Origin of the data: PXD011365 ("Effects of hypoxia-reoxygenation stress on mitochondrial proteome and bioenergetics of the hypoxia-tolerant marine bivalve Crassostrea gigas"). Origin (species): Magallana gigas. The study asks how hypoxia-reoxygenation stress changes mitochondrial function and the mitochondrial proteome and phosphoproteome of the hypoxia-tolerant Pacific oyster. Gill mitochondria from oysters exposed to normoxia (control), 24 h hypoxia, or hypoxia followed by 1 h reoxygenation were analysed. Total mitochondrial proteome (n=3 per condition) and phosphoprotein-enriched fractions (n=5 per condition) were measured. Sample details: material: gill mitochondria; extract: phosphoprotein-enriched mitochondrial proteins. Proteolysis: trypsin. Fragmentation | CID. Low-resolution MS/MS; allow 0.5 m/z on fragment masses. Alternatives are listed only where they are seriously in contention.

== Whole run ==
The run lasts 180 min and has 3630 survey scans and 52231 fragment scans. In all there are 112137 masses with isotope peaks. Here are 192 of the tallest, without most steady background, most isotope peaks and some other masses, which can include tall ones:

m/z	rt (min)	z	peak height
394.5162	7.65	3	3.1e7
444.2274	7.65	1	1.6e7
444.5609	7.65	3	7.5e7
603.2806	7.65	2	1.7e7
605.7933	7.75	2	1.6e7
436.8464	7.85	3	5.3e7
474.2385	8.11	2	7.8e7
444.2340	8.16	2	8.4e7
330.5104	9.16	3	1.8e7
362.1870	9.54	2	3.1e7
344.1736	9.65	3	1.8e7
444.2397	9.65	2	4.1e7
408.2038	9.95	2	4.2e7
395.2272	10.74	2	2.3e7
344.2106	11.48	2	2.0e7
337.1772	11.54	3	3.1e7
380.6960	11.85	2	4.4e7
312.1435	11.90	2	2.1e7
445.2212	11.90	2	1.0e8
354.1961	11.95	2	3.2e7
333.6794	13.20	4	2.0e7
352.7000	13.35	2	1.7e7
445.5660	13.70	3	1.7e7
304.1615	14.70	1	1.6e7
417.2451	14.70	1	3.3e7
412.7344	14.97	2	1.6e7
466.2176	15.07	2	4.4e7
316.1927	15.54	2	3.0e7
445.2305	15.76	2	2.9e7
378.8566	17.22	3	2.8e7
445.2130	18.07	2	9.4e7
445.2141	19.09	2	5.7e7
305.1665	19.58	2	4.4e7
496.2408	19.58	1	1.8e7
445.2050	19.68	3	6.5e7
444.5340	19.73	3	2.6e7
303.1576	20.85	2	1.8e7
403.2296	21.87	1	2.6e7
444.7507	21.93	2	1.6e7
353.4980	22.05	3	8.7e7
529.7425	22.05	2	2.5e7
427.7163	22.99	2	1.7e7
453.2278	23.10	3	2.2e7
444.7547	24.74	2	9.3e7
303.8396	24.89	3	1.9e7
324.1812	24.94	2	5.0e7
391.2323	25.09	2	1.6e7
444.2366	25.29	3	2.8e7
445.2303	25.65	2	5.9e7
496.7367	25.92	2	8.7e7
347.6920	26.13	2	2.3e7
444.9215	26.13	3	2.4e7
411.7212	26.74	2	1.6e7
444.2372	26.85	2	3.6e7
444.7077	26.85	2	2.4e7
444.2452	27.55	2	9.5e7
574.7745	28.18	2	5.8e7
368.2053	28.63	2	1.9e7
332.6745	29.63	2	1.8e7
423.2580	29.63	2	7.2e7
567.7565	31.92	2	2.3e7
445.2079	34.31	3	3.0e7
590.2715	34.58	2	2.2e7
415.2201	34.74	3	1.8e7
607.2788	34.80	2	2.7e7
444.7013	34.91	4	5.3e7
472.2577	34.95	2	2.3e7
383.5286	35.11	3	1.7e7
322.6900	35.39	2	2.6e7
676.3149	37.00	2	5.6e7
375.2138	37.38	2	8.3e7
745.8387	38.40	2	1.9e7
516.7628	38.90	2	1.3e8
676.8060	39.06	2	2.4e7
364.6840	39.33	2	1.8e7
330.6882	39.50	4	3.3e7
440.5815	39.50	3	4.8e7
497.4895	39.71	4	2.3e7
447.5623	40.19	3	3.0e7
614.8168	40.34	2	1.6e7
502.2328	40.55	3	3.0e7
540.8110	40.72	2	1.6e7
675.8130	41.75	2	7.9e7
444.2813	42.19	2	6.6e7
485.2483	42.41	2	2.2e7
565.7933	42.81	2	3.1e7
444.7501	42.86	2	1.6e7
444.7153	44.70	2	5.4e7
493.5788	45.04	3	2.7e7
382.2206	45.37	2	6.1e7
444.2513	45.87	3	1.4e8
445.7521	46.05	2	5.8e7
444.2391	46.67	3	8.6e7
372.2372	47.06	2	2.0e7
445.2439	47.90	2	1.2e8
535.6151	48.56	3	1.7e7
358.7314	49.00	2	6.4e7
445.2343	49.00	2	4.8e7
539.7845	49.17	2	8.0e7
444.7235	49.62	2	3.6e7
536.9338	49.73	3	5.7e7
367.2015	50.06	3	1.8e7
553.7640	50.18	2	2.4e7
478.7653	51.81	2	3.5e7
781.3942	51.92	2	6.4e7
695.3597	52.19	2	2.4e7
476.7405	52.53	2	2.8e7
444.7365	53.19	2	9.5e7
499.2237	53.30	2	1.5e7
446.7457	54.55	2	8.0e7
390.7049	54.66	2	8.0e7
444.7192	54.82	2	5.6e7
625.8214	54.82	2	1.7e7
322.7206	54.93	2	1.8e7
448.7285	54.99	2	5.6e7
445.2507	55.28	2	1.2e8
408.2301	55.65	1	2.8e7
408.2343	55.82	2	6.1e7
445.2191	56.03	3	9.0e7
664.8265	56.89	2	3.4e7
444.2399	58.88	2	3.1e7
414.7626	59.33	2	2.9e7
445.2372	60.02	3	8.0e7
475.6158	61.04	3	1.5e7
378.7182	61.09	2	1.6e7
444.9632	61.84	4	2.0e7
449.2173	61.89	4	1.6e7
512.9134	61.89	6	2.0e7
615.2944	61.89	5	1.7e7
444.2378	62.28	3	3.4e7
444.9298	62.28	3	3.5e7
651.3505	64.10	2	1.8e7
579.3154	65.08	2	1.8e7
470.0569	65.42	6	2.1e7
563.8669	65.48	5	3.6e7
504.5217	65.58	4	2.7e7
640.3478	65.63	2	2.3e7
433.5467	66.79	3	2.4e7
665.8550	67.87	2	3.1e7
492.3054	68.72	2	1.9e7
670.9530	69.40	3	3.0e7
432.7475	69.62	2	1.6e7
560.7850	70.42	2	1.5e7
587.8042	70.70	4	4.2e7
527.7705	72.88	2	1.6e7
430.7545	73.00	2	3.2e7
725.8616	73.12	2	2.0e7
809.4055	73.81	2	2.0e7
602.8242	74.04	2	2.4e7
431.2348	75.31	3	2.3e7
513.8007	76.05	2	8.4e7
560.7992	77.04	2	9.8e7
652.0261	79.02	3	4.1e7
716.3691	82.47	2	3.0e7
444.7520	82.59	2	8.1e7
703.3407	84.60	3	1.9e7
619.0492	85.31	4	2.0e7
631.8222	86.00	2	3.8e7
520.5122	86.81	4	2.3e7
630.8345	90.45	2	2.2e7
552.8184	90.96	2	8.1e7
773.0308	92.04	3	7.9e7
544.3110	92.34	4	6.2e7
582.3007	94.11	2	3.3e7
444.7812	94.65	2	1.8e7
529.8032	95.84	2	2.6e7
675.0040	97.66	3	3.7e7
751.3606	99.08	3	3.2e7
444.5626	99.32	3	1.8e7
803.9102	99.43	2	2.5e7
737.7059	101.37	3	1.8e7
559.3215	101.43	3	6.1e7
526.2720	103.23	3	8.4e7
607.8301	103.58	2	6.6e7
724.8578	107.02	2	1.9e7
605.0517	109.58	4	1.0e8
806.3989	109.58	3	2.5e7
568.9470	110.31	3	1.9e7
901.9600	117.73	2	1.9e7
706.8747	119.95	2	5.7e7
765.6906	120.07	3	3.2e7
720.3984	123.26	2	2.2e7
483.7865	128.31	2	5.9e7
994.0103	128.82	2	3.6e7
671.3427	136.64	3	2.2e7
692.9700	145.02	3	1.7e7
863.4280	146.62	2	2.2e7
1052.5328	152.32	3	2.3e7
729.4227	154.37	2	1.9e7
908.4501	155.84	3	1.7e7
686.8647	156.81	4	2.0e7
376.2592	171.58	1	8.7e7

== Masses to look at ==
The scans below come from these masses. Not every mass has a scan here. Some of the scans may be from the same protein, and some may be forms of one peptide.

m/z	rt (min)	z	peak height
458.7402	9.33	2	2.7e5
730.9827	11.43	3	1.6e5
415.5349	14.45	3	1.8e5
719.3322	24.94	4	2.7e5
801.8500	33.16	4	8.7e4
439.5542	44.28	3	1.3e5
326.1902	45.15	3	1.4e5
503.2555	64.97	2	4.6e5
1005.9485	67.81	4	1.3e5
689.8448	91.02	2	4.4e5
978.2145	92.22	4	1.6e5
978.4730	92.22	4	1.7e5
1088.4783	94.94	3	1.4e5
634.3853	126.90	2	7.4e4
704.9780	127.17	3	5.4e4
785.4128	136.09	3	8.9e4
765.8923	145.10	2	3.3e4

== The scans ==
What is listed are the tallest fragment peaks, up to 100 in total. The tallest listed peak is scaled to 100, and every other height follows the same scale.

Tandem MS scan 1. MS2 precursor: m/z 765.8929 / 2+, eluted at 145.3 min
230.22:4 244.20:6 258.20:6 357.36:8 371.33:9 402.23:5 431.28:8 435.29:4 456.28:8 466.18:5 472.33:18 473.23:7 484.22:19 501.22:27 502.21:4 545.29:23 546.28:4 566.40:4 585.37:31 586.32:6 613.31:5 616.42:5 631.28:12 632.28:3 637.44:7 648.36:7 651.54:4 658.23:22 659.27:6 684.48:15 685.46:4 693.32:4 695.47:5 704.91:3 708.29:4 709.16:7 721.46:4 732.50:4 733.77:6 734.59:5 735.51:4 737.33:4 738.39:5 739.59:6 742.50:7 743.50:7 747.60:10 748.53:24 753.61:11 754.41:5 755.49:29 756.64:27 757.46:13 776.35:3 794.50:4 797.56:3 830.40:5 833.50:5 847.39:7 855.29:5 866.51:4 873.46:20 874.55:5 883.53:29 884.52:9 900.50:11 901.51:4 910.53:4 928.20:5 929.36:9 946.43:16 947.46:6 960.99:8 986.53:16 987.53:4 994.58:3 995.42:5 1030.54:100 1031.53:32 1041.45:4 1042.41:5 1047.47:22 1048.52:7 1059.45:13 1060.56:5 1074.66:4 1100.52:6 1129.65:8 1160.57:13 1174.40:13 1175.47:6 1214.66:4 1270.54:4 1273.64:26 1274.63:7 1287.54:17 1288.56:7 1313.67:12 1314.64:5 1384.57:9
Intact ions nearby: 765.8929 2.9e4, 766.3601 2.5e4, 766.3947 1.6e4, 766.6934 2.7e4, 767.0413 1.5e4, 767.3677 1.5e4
Assigned peaks: y(2)+ 244.20, y(3)+ 357.36, b(4)+ 402.23, y(4)+ 472.33, b(5)-NH3+ 484.22, b(5)+ 501.22, b(5)+ iso1 502.21, y(5)+ 585.37, y(5)+ iso1 586.32, b(6)-NH3+ 631.28, b(6)-NH3+ iso1 632.28, b(6)+ 648.36, y(6)+ 684.48, y(6)+ iso1 685.46, y(7)+ 755.49, b(7)+ 776.35, b(8)-NH3+ 830.40, b(8)+ 847.39, y(8)-NH3+ 866.51, y(8)+ 883.53, y(8)+ iso1 884.52, b(9)-NH3+ 929.36, b(9)+ 946.43, b(9)+ iso1 947.46, y(9)+ 1030.54, y(9)+ iso1 1031.53, b(10)-H2O+ 1041.45, b(10)-NH3+ 1042.41, b(10)+ 1059.45, b(10)+ iso1 1060.56, y(10)+ 1129.65, b(11)+ 1174.40, b(11)+ iso1 1175.47, b(12)-NH3+ 1270.54, b(12)+ 1287.54, b(12)+ iso1 1288.56, b(13)+ 1384.57
ID: N(+0.98)GDNVFQAVIDLPK
Assignment confidence: 0.80
Other contenders: NGDN(+0.98)VFQAVIDLPK - 0.15
Protein: 5'-AMP-activated protein kinase subunit beta-1 (A0A8W8HT89, Magallana gigas)

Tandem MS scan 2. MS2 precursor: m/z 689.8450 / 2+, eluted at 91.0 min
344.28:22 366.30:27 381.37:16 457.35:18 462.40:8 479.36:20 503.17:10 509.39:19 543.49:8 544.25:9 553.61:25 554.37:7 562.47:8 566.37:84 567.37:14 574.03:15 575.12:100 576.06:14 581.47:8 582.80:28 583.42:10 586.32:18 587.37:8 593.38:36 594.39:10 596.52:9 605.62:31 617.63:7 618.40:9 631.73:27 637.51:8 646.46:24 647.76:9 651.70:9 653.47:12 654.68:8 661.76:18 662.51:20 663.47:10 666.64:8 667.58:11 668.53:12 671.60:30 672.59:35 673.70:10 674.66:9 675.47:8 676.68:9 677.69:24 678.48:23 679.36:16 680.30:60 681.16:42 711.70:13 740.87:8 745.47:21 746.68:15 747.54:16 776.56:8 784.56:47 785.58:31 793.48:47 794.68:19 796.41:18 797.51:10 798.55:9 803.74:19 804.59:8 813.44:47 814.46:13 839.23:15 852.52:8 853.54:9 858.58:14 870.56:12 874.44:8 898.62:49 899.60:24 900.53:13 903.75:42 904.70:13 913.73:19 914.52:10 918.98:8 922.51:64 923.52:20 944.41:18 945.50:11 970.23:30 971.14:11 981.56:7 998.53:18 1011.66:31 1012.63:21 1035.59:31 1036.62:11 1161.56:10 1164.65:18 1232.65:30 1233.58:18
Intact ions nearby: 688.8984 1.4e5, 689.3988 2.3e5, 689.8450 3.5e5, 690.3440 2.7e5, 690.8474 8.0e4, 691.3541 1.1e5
Assigned peaks: b(3)+ 344.28, y(3)+ 381.37, b(4)+ 457.35, y(4)+ 509.39, y(5)+ 566.37, y(5)+ iso1 567.37, y(10)++ 582.80, b(5)+ 586.32, b(5)+ iso1 587.37, y(7)+ 793.48, y(7)+ iso1 794.68, b(7)-NH3+ 796.41, b(7)-NH3+ iso1 797.51, b(7)+ 813.44, b(7)+ iso1 814.46, b(8)+ 870.56, y(8)+ 922.51, y(8)+ iso1 923.52, b(9)-NH3+ 981.56, b(9)+ 998.53, y(9)+ 1035.59, y(9)+ iso1 1036.62, b(10)+ 1161.56, y(10)+ 1164.65, b(11)+ 1232.65, b(11)+ iso1 1233.58
ID: DVEIENIGQYAK
Assignment confidence: 0.99
Protein: Methyltransferase FkbM domain-containing protein (A0A8W8MVG8, Magallana gigas)

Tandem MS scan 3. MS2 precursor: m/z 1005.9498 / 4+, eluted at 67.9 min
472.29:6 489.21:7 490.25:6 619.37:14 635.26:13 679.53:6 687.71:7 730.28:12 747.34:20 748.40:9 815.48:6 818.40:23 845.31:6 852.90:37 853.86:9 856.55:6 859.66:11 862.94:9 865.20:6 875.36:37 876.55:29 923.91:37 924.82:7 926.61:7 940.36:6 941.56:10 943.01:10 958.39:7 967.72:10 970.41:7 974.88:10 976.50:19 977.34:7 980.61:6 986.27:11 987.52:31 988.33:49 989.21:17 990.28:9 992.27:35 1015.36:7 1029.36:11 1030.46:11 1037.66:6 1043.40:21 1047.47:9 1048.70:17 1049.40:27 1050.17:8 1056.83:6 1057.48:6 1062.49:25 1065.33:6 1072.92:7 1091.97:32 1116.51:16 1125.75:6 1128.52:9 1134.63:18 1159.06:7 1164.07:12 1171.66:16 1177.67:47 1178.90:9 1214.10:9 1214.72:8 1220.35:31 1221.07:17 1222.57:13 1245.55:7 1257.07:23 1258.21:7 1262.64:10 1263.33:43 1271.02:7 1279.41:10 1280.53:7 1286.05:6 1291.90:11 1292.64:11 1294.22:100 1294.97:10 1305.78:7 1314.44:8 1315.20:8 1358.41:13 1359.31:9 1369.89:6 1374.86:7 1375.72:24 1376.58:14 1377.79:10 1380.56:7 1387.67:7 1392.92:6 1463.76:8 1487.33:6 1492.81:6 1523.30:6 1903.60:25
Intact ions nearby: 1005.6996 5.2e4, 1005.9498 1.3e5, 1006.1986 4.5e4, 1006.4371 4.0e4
Assigned peaks: y(4)-H2O+ 472.29, y(5)+ 619.37, y(6)-NH3+ 730.28, y(6)+ 747.34, y(6)+ iso1 748.40, y(7)+ 818.40, b(15)++ 859.66, y(8)+ 875.36, b(16)++ 923.91, y(9)-H2O+ 958.39, y(9)+ 976.50, y(9)+ iso1 977.34, b(9)+ 1029.36, y(10)+ 1047.47, b(29)+++ 1049.40, b(31)+++ 1091.97, y(31)+++ 1116.51, b(32)+++ 1134.63, b(33)+++ 1177.67, b(34)+++ 1220.35, b(22)++ 1222.57, b(11)+ 1245.55, b(35)+++ 1263.33, b(23)++ 1279.41, b(24)++ 1314.44, b(25)++ 1358.41, y(14)+ 1463.76
ID: DEGKNENLEESKQSEEPADEANIASEEATGAQEQQSK at M+1
Assignment confidence: 0.85
Other contenders: another sequence or form - 0.15
Protein: 5'-AMP-activated protein kinase subunit beta-1 (A0A8W8HT89, Magallana gigas)

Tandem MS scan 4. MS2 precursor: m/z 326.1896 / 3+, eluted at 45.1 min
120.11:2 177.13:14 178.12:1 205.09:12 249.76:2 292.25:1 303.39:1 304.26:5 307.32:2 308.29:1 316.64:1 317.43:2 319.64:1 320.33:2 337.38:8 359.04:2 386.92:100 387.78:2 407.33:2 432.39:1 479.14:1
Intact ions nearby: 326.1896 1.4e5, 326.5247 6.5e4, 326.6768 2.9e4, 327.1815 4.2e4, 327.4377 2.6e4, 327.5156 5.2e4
Assigned peaks: a(2)+ 177.13, b(2)+ 205.09, b(3)+ 304.26, y(7)+++ 307.32, y(5)++ 337.38, y(6)++ 386.92
ID: GFVEQLKR
Assignment confidence: 0.85
Other contenders: another sequence or form - 0.15
Protein: Methyltransferase FkbM domain-containing protein (A0A8W8MVG8, Magallana gigas)

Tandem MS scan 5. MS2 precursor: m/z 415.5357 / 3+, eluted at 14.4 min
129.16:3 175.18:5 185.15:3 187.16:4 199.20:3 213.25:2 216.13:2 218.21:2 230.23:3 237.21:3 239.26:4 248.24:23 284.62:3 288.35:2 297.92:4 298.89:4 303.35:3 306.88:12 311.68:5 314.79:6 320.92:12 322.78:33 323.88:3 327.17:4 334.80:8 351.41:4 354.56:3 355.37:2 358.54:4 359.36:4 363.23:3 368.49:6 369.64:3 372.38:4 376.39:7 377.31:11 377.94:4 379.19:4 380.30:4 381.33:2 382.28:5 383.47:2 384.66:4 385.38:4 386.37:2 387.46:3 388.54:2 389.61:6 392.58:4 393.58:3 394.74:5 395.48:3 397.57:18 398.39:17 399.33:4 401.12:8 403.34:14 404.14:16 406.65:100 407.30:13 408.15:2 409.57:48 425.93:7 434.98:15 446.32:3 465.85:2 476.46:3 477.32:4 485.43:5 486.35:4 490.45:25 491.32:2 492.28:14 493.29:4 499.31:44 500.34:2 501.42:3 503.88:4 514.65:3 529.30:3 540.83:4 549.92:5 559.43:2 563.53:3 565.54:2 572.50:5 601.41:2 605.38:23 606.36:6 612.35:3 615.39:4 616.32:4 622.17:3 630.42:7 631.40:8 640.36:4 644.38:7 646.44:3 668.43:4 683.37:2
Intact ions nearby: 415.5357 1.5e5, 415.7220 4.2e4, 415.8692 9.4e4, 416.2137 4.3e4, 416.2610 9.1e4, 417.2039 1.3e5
Assigned peaks: y(2)+ 248.24, b(5)++ 320.92, y(3)+ 377.31, precursor-H2O+++ 409.57, b(7)++ 434.98, b(4)+ 477.32, b(8)-H2O++ 490.45, y(4)+ 492.28, y(4)+ iso1 493.29, b(8)++ 499.31, y(5)+ 605.38, y(5)+ iso1 606.36, b(5)+ 640.36
ID: THHTYLDETK
Assignment confidence: 0.99
Protein: a variant or close relative of Methyltransferase FkbM domain-containing protein (A0A8W8MVG8, Magallana gigas)

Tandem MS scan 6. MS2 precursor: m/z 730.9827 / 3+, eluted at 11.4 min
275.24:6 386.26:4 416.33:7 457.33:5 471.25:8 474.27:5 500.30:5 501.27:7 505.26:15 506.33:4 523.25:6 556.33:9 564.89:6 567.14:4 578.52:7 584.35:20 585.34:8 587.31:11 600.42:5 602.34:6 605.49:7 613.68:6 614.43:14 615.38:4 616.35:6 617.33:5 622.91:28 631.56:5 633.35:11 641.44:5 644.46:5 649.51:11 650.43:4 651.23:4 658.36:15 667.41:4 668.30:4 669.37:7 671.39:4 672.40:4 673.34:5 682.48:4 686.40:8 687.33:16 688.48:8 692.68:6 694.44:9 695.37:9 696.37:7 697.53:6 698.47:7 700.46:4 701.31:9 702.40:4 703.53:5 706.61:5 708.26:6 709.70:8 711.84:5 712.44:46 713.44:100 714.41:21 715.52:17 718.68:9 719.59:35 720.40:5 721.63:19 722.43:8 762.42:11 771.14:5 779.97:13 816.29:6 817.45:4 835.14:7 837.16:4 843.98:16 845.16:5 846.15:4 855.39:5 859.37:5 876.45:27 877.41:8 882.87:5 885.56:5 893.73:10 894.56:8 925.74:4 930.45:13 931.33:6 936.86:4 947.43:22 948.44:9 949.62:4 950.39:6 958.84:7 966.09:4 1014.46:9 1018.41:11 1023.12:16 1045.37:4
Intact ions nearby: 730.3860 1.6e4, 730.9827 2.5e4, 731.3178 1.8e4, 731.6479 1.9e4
Assigned peaks: y(2)+ 275.24, y(3)-H2O+ 386.26, b(4)+ 501.27, y(4)+ 505.26, y(4)+ iso1 506.33, b(9)++ 523.25, b(10)++ 587.31, y(5)-NH3+ 616.35, b(11)++ 622.91, y(5)+ 633.35, b(12)-H2O++ 649.51, b(12)++ 658.36, b(6)+ 687.33, y(6)+ 762.42, b(14)++ 779.97, b(7)+ 816.29, b(15)++ 843.98, y(7)+ 876.45, y(7)+ iso1 877.41, b(8)+ 930.45, b(8)+ iso1 931.33, y(8)+ 947.43, y(8)+ iso1 948.44, y(9)+ 1018.41, b(18)++ 1023.12, b(9)+ 1045.37
ID: (+57.02)-GKEEGEENDQAANEQTEQK
Assignment confidence: 0.55
Other contenders: GK(+57.02)EEGEENDQAANEQTEQK - 0.05; another sequence or form - 0.40
Protein: 5'-AMP-activated protein kinase subunit beta-1 (A0A8W8HT89, Magallana gigas), if the peptide is right

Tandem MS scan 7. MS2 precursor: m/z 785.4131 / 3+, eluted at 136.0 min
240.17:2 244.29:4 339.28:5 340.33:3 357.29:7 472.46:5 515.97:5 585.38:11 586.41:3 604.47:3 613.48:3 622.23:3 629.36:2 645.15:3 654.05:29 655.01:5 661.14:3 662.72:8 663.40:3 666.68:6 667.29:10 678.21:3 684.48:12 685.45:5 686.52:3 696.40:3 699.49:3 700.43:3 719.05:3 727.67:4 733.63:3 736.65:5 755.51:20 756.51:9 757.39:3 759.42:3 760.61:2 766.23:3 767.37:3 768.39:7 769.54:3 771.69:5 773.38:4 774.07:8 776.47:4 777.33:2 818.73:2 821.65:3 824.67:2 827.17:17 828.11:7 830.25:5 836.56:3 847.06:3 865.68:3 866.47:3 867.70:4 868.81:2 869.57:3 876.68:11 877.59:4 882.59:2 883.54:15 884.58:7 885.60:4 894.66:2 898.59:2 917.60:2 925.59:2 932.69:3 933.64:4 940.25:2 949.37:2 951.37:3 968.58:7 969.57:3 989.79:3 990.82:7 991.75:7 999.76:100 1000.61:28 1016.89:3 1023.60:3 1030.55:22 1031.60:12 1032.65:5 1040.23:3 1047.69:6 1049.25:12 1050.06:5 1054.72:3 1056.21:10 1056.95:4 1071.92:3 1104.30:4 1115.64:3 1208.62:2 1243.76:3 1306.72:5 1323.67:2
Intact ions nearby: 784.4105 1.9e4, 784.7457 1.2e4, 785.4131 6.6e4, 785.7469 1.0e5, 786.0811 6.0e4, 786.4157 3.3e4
Assigned peaks: b(2)-H2O+ 240.17, y(2)+ 244.29, y(5)+ 585.38, y(5)+ iso1 586.41, b(12)-H2O++ 654.05, b(12)++ 662.72, y(6)+ 684.48, y(6)+ iso1 685.45, b(6)+ 696.40, y(7)+ 755.51, y(7)+ iso1 756.51, b(15)-H2O++ 827.17, b(16)-H2O++ 876.68, y(8)+ 883.54, y(8)+ iso1 884.58, y(18)++ or b(18)++ 999.76, y(9)+ 1030.55, y(9)+ iso1 1031.60, y(19)++ 1049.25, b(19)++ 1056.21, y(11)+ 1243.76
ID: EQVPLEKN(+0.98)GDNVFQAVIDLPK
Assignment confidence: 0.95
Protein: 5'-AMP-activated protein kinase subunit beta-1 (A0A8W8HT89, Magallana gigas)

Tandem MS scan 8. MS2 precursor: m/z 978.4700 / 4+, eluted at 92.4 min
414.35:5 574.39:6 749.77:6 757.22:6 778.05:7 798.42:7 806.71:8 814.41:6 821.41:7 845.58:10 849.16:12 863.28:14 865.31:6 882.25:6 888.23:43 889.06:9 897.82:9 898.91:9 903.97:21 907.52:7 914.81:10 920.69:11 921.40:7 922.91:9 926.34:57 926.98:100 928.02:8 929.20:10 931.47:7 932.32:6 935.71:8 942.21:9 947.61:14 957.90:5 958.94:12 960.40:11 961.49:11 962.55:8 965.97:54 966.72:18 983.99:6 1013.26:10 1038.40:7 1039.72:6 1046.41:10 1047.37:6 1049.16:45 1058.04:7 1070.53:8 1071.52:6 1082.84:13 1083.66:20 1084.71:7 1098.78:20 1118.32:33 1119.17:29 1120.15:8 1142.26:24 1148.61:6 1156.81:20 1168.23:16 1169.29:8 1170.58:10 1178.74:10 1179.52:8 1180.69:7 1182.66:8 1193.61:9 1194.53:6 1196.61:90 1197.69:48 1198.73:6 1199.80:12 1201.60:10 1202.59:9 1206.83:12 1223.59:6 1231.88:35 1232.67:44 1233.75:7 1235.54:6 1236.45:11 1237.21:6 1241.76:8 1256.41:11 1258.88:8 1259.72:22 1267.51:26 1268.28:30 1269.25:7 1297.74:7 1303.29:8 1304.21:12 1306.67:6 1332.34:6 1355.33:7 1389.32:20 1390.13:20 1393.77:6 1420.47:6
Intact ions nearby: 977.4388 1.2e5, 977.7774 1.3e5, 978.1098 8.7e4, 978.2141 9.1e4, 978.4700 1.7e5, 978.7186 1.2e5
Assigned peaks: b(7)-NH3+ 757.22, b(15)++ 814.41, y(26)+++ 903.97, b(9)-H2O+ 926.34, b(27)+++ 947.61, y(30)+++ 1046.41, y(20)++ 1049.16, b(20)++ 1058.04, y(10)+ 1070.53, y(10)+ iso1 1071.52, y(21)++ 1098.78, y(22)++ 1142.26, y(33)+++ 1156.81, b(23)++ 1178.74, y(34)+++ 1199.80, b(11)+ 1201.60, b(11)+ iso1 1202.59, y(23)++ 1206.83, y(24)++ 1256.41, y(25)++ 1306.67, y(26)++ 1355.33
ID: NAQESDEVAKEPTVESVDDAAAVVEKQPEEPASDTPK at M+1
Assignment confidence: 0.85
Other contenders: another sequence or form - 0.15
Protein: 5'-AMP-activated protein kinase subunit beta-1 (A0A8W8HT89, Magallana gigas)

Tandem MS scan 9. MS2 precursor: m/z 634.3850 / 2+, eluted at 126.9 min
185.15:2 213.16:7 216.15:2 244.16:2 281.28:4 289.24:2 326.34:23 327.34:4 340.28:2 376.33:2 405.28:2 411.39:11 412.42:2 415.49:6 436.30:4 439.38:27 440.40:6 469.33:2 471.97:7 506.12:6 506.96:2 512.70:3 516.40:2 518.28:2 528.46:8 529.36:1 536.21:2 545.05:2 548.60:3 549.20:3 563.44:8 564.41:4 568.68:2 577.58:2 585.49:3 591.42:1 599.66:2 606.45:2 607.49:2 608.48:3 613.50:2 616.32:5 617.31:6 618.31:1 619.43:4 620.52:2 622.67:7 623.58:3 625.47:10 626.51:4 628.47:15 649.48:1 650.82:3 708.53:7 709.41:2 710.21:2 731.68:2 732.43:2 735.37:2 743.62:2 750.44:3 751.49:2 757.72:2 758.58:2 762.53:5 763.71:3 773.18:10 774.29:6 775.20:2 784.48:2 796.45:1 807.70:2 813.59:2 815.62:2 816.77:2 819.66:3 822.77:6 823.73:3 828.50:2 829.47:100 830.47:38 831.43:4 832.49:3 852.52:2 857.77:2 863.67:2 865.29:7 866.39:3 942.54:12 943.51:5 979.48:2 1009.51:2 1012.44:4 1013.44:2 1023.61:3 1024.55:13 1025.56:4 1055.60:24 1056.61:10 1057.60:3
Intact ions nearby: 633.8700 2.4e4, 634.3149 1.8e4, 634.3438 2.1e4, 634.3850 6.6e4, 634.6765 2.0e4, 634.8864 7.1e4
Assigned peaks: a(2)+ 185.15, b(2)+ 213.16, b(3)+ 326.34, y(3)+ 405.28, a(4)+ 411.39, b(4)+ 439.38, b(4)+ iso1 440.40, y(9)++ 528.46, precursor-H2O++ 625.47, b(7)+ 762.53, b(7)+ iso1 763.71, y(7)+ 829.47, y(7)+ iso1 830.47, b(8)+ 863.67, y(8)+ 942.54, y(8)+ iso1 943.51, y(9)+ 1055.60, y(9)+ iso1 1056.61
ID: LVIIPLITDDR
Assignment confidence: 0.99
Protein: Sema domain-containing protein (A0A8W8LR78, Magallana gigas)

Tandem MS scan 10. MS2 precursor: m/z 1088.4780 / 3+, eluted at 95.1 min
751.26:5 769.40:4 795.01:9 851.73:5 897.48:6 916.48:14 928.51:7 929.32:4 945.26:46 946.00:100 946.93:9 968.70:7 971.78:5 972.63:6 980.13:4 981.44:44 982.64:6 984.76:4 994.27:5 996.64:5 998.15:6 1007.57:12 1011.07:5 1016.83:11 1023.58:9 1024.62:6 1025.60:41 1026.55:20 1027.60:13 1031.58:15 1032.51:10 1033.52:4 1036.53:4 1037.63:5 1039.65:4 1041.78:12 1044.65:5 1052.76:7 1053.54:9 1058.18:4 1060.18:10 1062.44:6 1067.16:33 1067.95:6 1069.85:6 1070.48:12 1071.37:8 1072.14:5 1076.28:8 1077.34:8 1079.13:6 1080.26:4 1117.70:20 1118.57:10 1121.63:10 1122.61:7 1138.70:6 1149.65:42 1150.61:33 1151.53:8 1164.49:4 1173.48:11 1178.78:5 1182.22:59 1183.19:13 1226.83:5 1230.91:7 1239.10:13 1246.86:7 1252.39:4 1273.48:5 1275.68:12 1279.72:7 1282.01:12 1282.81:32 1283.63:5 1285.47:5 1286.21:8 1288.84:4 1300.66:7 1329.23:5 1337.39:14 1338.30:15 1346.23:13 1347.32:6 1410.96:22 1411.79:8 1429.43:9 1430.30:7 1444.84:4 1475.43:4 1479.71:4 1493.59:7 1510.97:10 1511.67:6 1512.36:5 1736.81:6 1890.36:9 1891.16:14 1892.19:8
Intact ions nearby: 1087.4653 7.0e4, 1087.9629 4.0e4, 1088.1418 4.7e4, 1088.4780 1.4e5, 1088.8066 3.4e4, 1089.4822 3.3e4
Assigned peaks: b(7)-H2O+ 769.40, y(13)++ 795.01, y(15)++ 916.48, b(17)++ 946.00, y(26)+++ 1007.57, y(17)++ 1031.58, y(18)++ 1067.16, b(19)++ 1076.28, y(19)++ 1117.70, y(20)++ 1182.22, y(22)++ 1282.01, y(23)++ 1346.23, y(24)++ 1410.96, y(26)++ 1510.97
ID: EIAEEQSIETATEENSEEMQQTEEHVNK at M+1
Assignment confidence: 0.85
Other contenders: another sequence or form - 0.15
Protein: 5'-AMP-activated protein kinase subunit beta-1 (A0A8W8HT89, Magallana gigas)

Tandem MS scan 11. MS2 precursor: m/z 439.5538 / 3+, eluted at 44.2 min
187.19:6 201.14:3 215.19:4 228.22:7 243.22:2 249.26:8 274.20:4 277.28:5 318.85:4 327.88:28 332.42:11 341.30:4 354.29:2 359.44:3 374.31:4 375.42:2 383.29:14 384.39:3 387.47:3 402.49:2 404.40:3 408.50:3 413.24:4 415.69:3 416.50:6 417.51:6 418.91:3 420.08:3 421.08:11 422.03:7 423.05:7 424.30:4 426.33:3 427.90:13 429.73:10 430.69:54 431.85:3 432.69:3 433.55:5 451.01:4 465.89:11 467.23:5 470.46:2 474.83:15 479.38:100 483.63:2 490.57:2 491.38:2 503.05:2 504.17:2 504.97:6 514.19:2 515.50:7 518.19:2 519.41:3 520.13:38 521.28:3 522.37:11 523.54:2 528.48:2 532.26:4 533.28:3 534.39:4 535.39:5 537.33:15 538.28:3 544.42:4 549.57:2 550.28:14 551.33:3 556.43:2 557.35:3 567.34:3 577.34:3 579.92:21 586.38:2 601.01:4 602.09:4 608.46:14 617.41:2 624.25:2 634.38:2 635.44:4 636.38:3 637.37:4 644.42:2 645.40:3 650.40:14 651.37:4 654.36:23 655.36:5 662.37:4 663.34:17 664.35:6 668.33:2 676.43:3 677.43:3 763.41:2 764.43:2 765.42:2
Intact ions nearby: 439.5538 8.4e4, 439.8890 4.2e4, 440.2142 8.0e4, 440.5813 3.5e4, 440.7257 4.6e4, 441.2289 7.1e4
Assigned peaks: b(3)+ 274.20, y(6)++ 327.88, b(6)++ 332.42, y(8)++ 465.89, y(9)++ or a(5)+ 522.37, b(5)+ 550.28, b(5)+ iso1 551.33, y(5)+ 557.35, y(10)++ 579.92, y(11)++ 608.46, y(6)+ 654.36, y(6)+ iso1 655.36, b(6)+ 663.34, b(6)+ iso1 664.35
ID: TGDIYLPEGHSK
Assignment confidence: 0.99
Protein: Sema domain-containing protein (A0A8W8LR78, Magallana gigas)

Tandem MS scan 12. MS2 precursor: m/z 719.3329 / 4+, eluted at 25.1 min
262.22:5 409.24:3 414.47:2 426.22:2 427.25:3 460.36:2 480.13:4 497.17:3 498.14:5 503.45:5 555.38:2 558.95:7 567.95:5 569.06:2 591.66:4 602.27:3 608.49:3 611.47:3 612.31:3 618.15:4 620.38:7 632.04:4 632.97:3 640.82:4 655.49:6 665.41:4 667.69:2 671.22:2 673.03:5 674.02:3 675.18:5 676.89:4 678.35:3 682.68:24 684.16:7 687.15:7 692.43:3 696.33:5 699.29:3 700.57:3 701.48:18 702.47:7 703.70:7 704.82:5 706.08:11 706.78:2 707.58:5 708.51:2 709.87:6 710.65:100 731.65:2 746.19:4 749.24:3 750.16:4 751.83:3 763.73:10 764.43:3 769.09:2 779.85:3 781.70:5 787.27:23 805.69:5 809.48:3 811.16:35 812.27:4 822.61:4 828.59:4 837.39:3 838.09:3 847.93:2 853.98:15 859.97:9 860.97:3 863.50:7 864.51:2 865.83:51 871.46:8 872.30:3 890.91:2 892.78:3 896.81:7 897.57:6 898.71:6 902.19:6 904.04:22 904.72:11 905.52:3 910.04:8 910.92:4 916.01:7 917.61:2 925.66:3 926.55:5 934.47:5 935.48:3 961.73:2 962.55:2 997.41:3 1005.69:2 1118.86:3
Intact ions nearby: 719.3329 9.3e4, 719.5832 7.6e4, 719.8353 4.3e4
Assigned peaks: nothing assigned
ID: no reliable match

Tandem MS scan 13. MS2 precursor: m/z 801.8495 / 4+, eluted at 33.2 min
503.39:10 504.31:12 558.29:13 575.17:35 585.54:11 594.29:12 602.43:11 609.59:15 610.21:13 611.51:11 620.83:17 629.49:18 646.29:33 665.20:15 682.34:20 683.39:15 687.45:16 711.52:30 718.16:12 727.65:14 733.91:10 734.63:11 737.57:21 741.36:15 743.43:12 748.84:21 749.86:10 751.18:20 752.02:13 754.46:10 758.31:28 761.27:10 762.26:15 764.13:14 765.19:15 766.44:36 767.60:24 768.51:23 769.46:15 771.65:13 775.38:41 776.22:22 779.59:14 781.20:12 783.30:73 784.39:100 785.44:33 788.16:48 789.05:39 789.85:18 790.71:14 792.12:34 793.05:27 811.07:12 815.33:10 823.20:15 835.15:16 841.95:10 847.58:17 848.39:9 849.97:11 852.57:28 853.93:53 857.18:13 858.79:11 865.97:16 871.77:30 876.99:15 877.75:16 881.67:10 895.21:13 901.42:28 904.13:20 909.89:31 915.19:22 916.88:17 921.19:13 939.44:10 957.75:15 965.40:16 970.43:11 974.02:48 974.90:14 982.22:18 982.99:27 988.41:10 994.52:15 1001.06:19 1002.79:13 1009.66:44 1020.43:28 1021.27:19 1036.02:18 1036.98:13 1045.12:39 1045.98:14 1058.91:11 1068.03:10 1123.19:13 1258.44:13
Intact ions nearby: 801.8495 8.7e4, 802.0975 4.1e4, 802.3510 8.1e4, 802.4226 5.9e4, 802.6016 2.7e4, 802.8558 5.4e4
Assigned peaks: y(4)+ 504.31, y(5)+ 575.17, y(6)+ 646.29, y(7)+ 775.38, y(7)+ iso1 776.22, y(14)++ 788.16, b(15)++ 815.33, y(15)++ 852.57, b(23)+++ 853.93, b(16)++ 865.97, y(16)++ 916.88, y(17)++ 974.02, b(9)+ 988.41, b(18)++ 994.52, y(18)++ 1009.66, y(19)++ 1045.12, b(12)+ 1258.44
ID: GKEEGEENDQAANEQTEQKQGEEAANENK
Assignment confidence: 0.99
Protein: a variant or close relative of 5'-AMP-activated protein kinase subunit beta-1 (A0A8W8HT89, Magallana gigas)

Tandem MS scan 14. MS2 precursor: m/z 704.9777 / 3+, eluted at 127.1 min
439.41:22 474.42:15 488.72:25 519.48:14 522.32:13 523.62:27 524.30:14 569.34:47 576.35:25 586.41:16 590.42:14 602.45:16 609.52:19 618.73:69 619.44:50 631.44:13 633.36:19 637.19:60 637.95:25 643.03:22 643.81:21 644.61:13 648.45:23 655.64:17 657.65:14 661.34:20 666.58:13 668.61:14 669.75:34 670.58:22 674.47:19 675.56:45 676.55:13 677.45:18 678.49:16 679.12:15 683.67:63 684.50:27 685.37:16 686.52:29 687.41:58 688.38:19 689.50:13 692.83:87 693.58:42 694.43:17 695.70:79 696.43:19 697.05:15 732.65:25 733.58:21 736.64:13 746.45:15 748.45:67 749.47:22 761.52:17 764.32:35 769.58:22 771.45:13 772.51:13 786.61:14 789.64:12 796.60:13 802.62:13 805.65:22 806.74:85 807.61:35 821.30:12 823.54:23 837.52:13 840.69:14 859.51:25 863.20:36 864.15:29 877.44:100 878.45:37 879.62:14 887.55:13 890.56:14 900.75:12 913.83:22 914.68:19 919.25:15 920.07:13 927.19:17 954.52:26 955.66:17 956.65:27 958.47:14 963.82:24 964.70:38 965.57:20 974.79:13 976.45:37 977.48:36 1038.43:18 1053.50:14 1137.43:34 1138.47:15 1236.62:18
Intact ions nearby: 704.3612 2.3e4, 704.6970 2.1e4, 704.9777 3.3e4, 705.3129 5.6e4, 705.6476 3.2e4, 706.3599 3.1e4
Assigned peaks: nothing assigned
ID: no peptide assigned

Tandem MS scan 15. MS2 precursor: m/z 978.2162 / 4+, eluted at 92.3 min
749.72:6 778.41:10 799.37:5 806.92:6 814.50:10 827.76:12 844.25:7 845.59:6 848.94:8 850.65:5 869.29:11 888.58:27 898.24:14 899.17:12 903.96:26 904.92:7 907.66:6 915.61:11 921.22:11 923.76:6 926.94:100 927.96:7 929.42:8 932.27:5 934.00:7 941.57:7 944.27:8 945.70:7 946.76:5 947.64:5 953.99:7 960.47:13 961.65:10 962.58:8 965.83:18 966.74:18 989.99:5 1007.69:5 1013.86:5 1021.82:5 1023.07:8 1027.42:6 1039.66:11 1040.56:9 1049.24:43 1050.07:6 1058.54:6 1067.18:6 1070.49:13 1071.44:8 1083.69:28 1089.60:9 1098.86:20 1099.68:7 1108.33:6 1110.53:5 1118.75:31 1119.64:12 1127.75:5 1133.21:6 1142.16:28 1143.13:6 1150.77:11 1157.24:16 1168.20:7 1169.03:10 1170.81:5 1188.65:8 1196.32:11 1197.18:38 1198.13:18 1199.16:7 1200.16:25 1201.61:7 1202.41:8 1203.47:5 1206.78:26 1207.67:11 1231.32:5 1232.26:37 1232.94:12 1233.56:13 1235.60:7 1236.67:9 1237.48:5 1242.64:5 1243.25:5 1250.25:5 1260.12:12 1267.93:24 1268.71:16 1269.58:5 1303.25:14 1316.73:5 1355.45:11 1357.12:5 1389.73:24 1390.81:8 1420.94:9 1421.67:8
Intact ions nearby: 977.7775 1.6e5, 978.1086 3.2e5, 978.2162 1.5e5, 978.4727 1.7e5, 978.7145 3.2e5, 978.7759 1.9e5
Assigned peaks: b(15)++ 814.50, b(9)+ 944.27, y(20)++ 1049.24, y(10)+ 1070.49, y(10)+ iso1 1071.44, y(21)++ 1098.86, y(22)++ 1142.16, b(11)+ 1201.61, y(23)++ 1206.78, y(26)++ 1355.45, b(27)++ 1420.94
ID: NAQESDEVAKEPTVESVDDAAAVVEKQPEEPASDTPK
Assignment confidence: 0.99
Protein: 5'-AMP-activated protein kinase subunit beta-1 (A0A8W8HT89, Magallana gigas)

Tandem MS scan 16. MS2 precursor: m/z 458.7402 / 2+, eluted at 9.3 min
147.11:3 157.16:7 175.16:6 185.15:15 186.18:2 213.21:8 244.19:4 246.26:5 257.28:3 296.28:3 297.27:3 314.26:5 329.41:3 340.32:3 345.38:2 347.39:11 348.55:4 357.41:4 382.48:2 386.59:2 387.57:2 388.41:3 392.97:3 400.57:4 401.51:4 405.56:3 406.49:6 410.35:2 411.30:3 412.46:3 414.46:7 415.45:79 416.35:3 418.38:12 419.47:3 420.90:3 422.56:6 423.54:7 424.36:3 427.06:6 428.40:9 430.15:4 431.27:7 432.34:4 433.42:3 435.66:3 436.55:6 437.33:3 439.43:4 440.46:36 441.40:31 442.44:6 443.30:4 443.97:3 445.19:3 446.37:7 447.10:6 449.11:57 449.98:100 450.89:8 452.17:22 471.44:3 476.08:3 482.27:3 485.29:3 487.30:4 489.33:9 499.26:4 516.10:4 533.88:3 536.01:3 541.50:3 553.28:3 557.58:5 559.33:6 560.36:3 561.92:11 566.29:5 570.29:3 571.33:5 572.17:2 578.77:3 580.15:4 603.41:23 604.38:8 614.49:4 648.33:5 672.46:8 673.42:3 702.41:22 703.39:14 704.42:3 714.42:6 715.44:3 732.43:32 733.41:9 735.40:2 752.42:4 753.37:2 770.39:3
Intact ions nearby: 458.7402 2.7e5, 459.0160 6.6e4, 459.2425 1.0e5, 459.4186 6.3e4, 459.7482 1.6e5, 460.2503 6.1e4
Assigned peaks: y(1)+ 147.11, a(2)+ 157.16, b(2)+ 185.15, y(2)+ 246.26, b(3)-H2O+ 296.28, b(3)+ 314.26, y(3)+ 347.39, y(8)++ 415.45, y(4)+ 418.38, y(4)+ iso1 419.47, precursor-H2O++ 449.98, b(5)-NH3+ 482.27, y(5)+ 489.33, b(5)+ 499.26, b(6)-NH3+ 553.28, b(6)+ 570.29, y(6)+ 603.41, y(6)+ iso1 604.38, y(7)-H2O+ 714.42, y(7)+ 732.43, y(7)+ iso1 733.41, b(8)-H2O+ 752.42, b(8)+ 770.39
ID: SPENAATVK
Assignment confidence: 0.99
Protein: 5'-AMP-activated protein kinase subunit beta-1 (A0A8W8HT89, Magallana gigas)

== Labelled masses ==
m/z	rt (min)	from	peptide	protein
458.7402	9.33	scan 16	SPENAATVK	5'-AMP-activated protein kinase subunit beta-1 (A0A8W8HT89)
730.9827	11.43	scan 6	(+57.02)-GKEEGEENDQAANEQTEQK (uncertain)	5'-AMP-activated protein kinase subunit beta-1 (A0A8W8HT89), if the peptide is right
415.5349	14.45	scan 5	THHTYLDETK	a variant or close relative of Methyltransferase FkbM domain-containing protein (A0A8W8MVG8)
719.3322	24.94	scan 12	unassigned	-
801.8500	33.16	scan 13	GKEEGEENDQAANEQTEQKQGEEAANENK	a variant or close relative of 5'-AMP-activated protein kinase subunit beta-1 (A0A8W8HT89)
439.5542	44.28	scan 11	TGDIYLPEGHSK	Sema domain-containing protein (A0A8W8LR78)
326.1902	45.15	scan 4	GFVEQLKR	Methyltransferase FkbM domain-containing protein (A0A8W8MVG8)
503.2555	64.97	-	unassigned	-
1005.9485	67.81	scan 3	DEGKNENLEESKQSEEPADEANIASEEATGAQEQQSK at M+1	5'-AMP-activated protein kinase subunit beta-1 (A0A8W8HT89)
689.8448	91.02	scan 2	DVEIENIGQYAK	Methyltransferase FkbM domain-containing protein (A0A8W8MVG8)
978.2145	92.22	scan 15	NAQESDEVAKEPTVESVDDAAAVVEKQPEEPASDTPK	5'-AMP-activated protein kinase subunit beta-1 (A0A8W8HT89)
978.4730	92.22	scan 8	NAQESDEVAKEPTVESVDDAAAVVEKQPEEPASDTPK at M+1	5'-AMP-activated protein kinase subunit beta-1 (A0A8W8HT89)
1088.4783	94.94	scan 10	EIAEEQSIETATEENSEEMQQTEEHVNK at M+1	5'-AMP-activated protein kinase subunit beta-1 (A0A8W8HT89)
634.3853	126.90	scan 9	LVIIPLITDDR	Sema domain-containing protein (A0A8W8LR78)
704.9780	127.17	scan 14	unassigned	-
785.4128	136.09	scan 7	EQVPLEKN(+0.98)GDNVFQAVIDLPK	5'-AMP-activated protein kinase subunit beta-1 (A0A8W8HT89)
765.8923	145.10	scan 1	N(+0.98)GDNVFQAVIDLPK (site uncertain)	5'-AMP-activated protein kinase subunit beta-1 (A0A8W8HT89)

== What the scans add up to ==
- Scans 1, 3, 7, 8, 10, 13, 15 and 16: 7 peptides of 5'-AMP-activated protein kinase subunit beta-1 (A0A8W8HT89, Magallana gigas) or of its close relatives. Scan 6 may belong here too.
- Scans 2, 4 and 5: 3 peptides of Methyltransferase FkbM domain-containing protein (A0A8W8MVG8, Magallana gigas) or of its close relatives.
- Scans 9 and 11: 2 peptides of Sema domain-containing protein (A0A8W8LR78, Magallana gigas). These scans cover residues 17-27 and 691-702 of its 896 residues.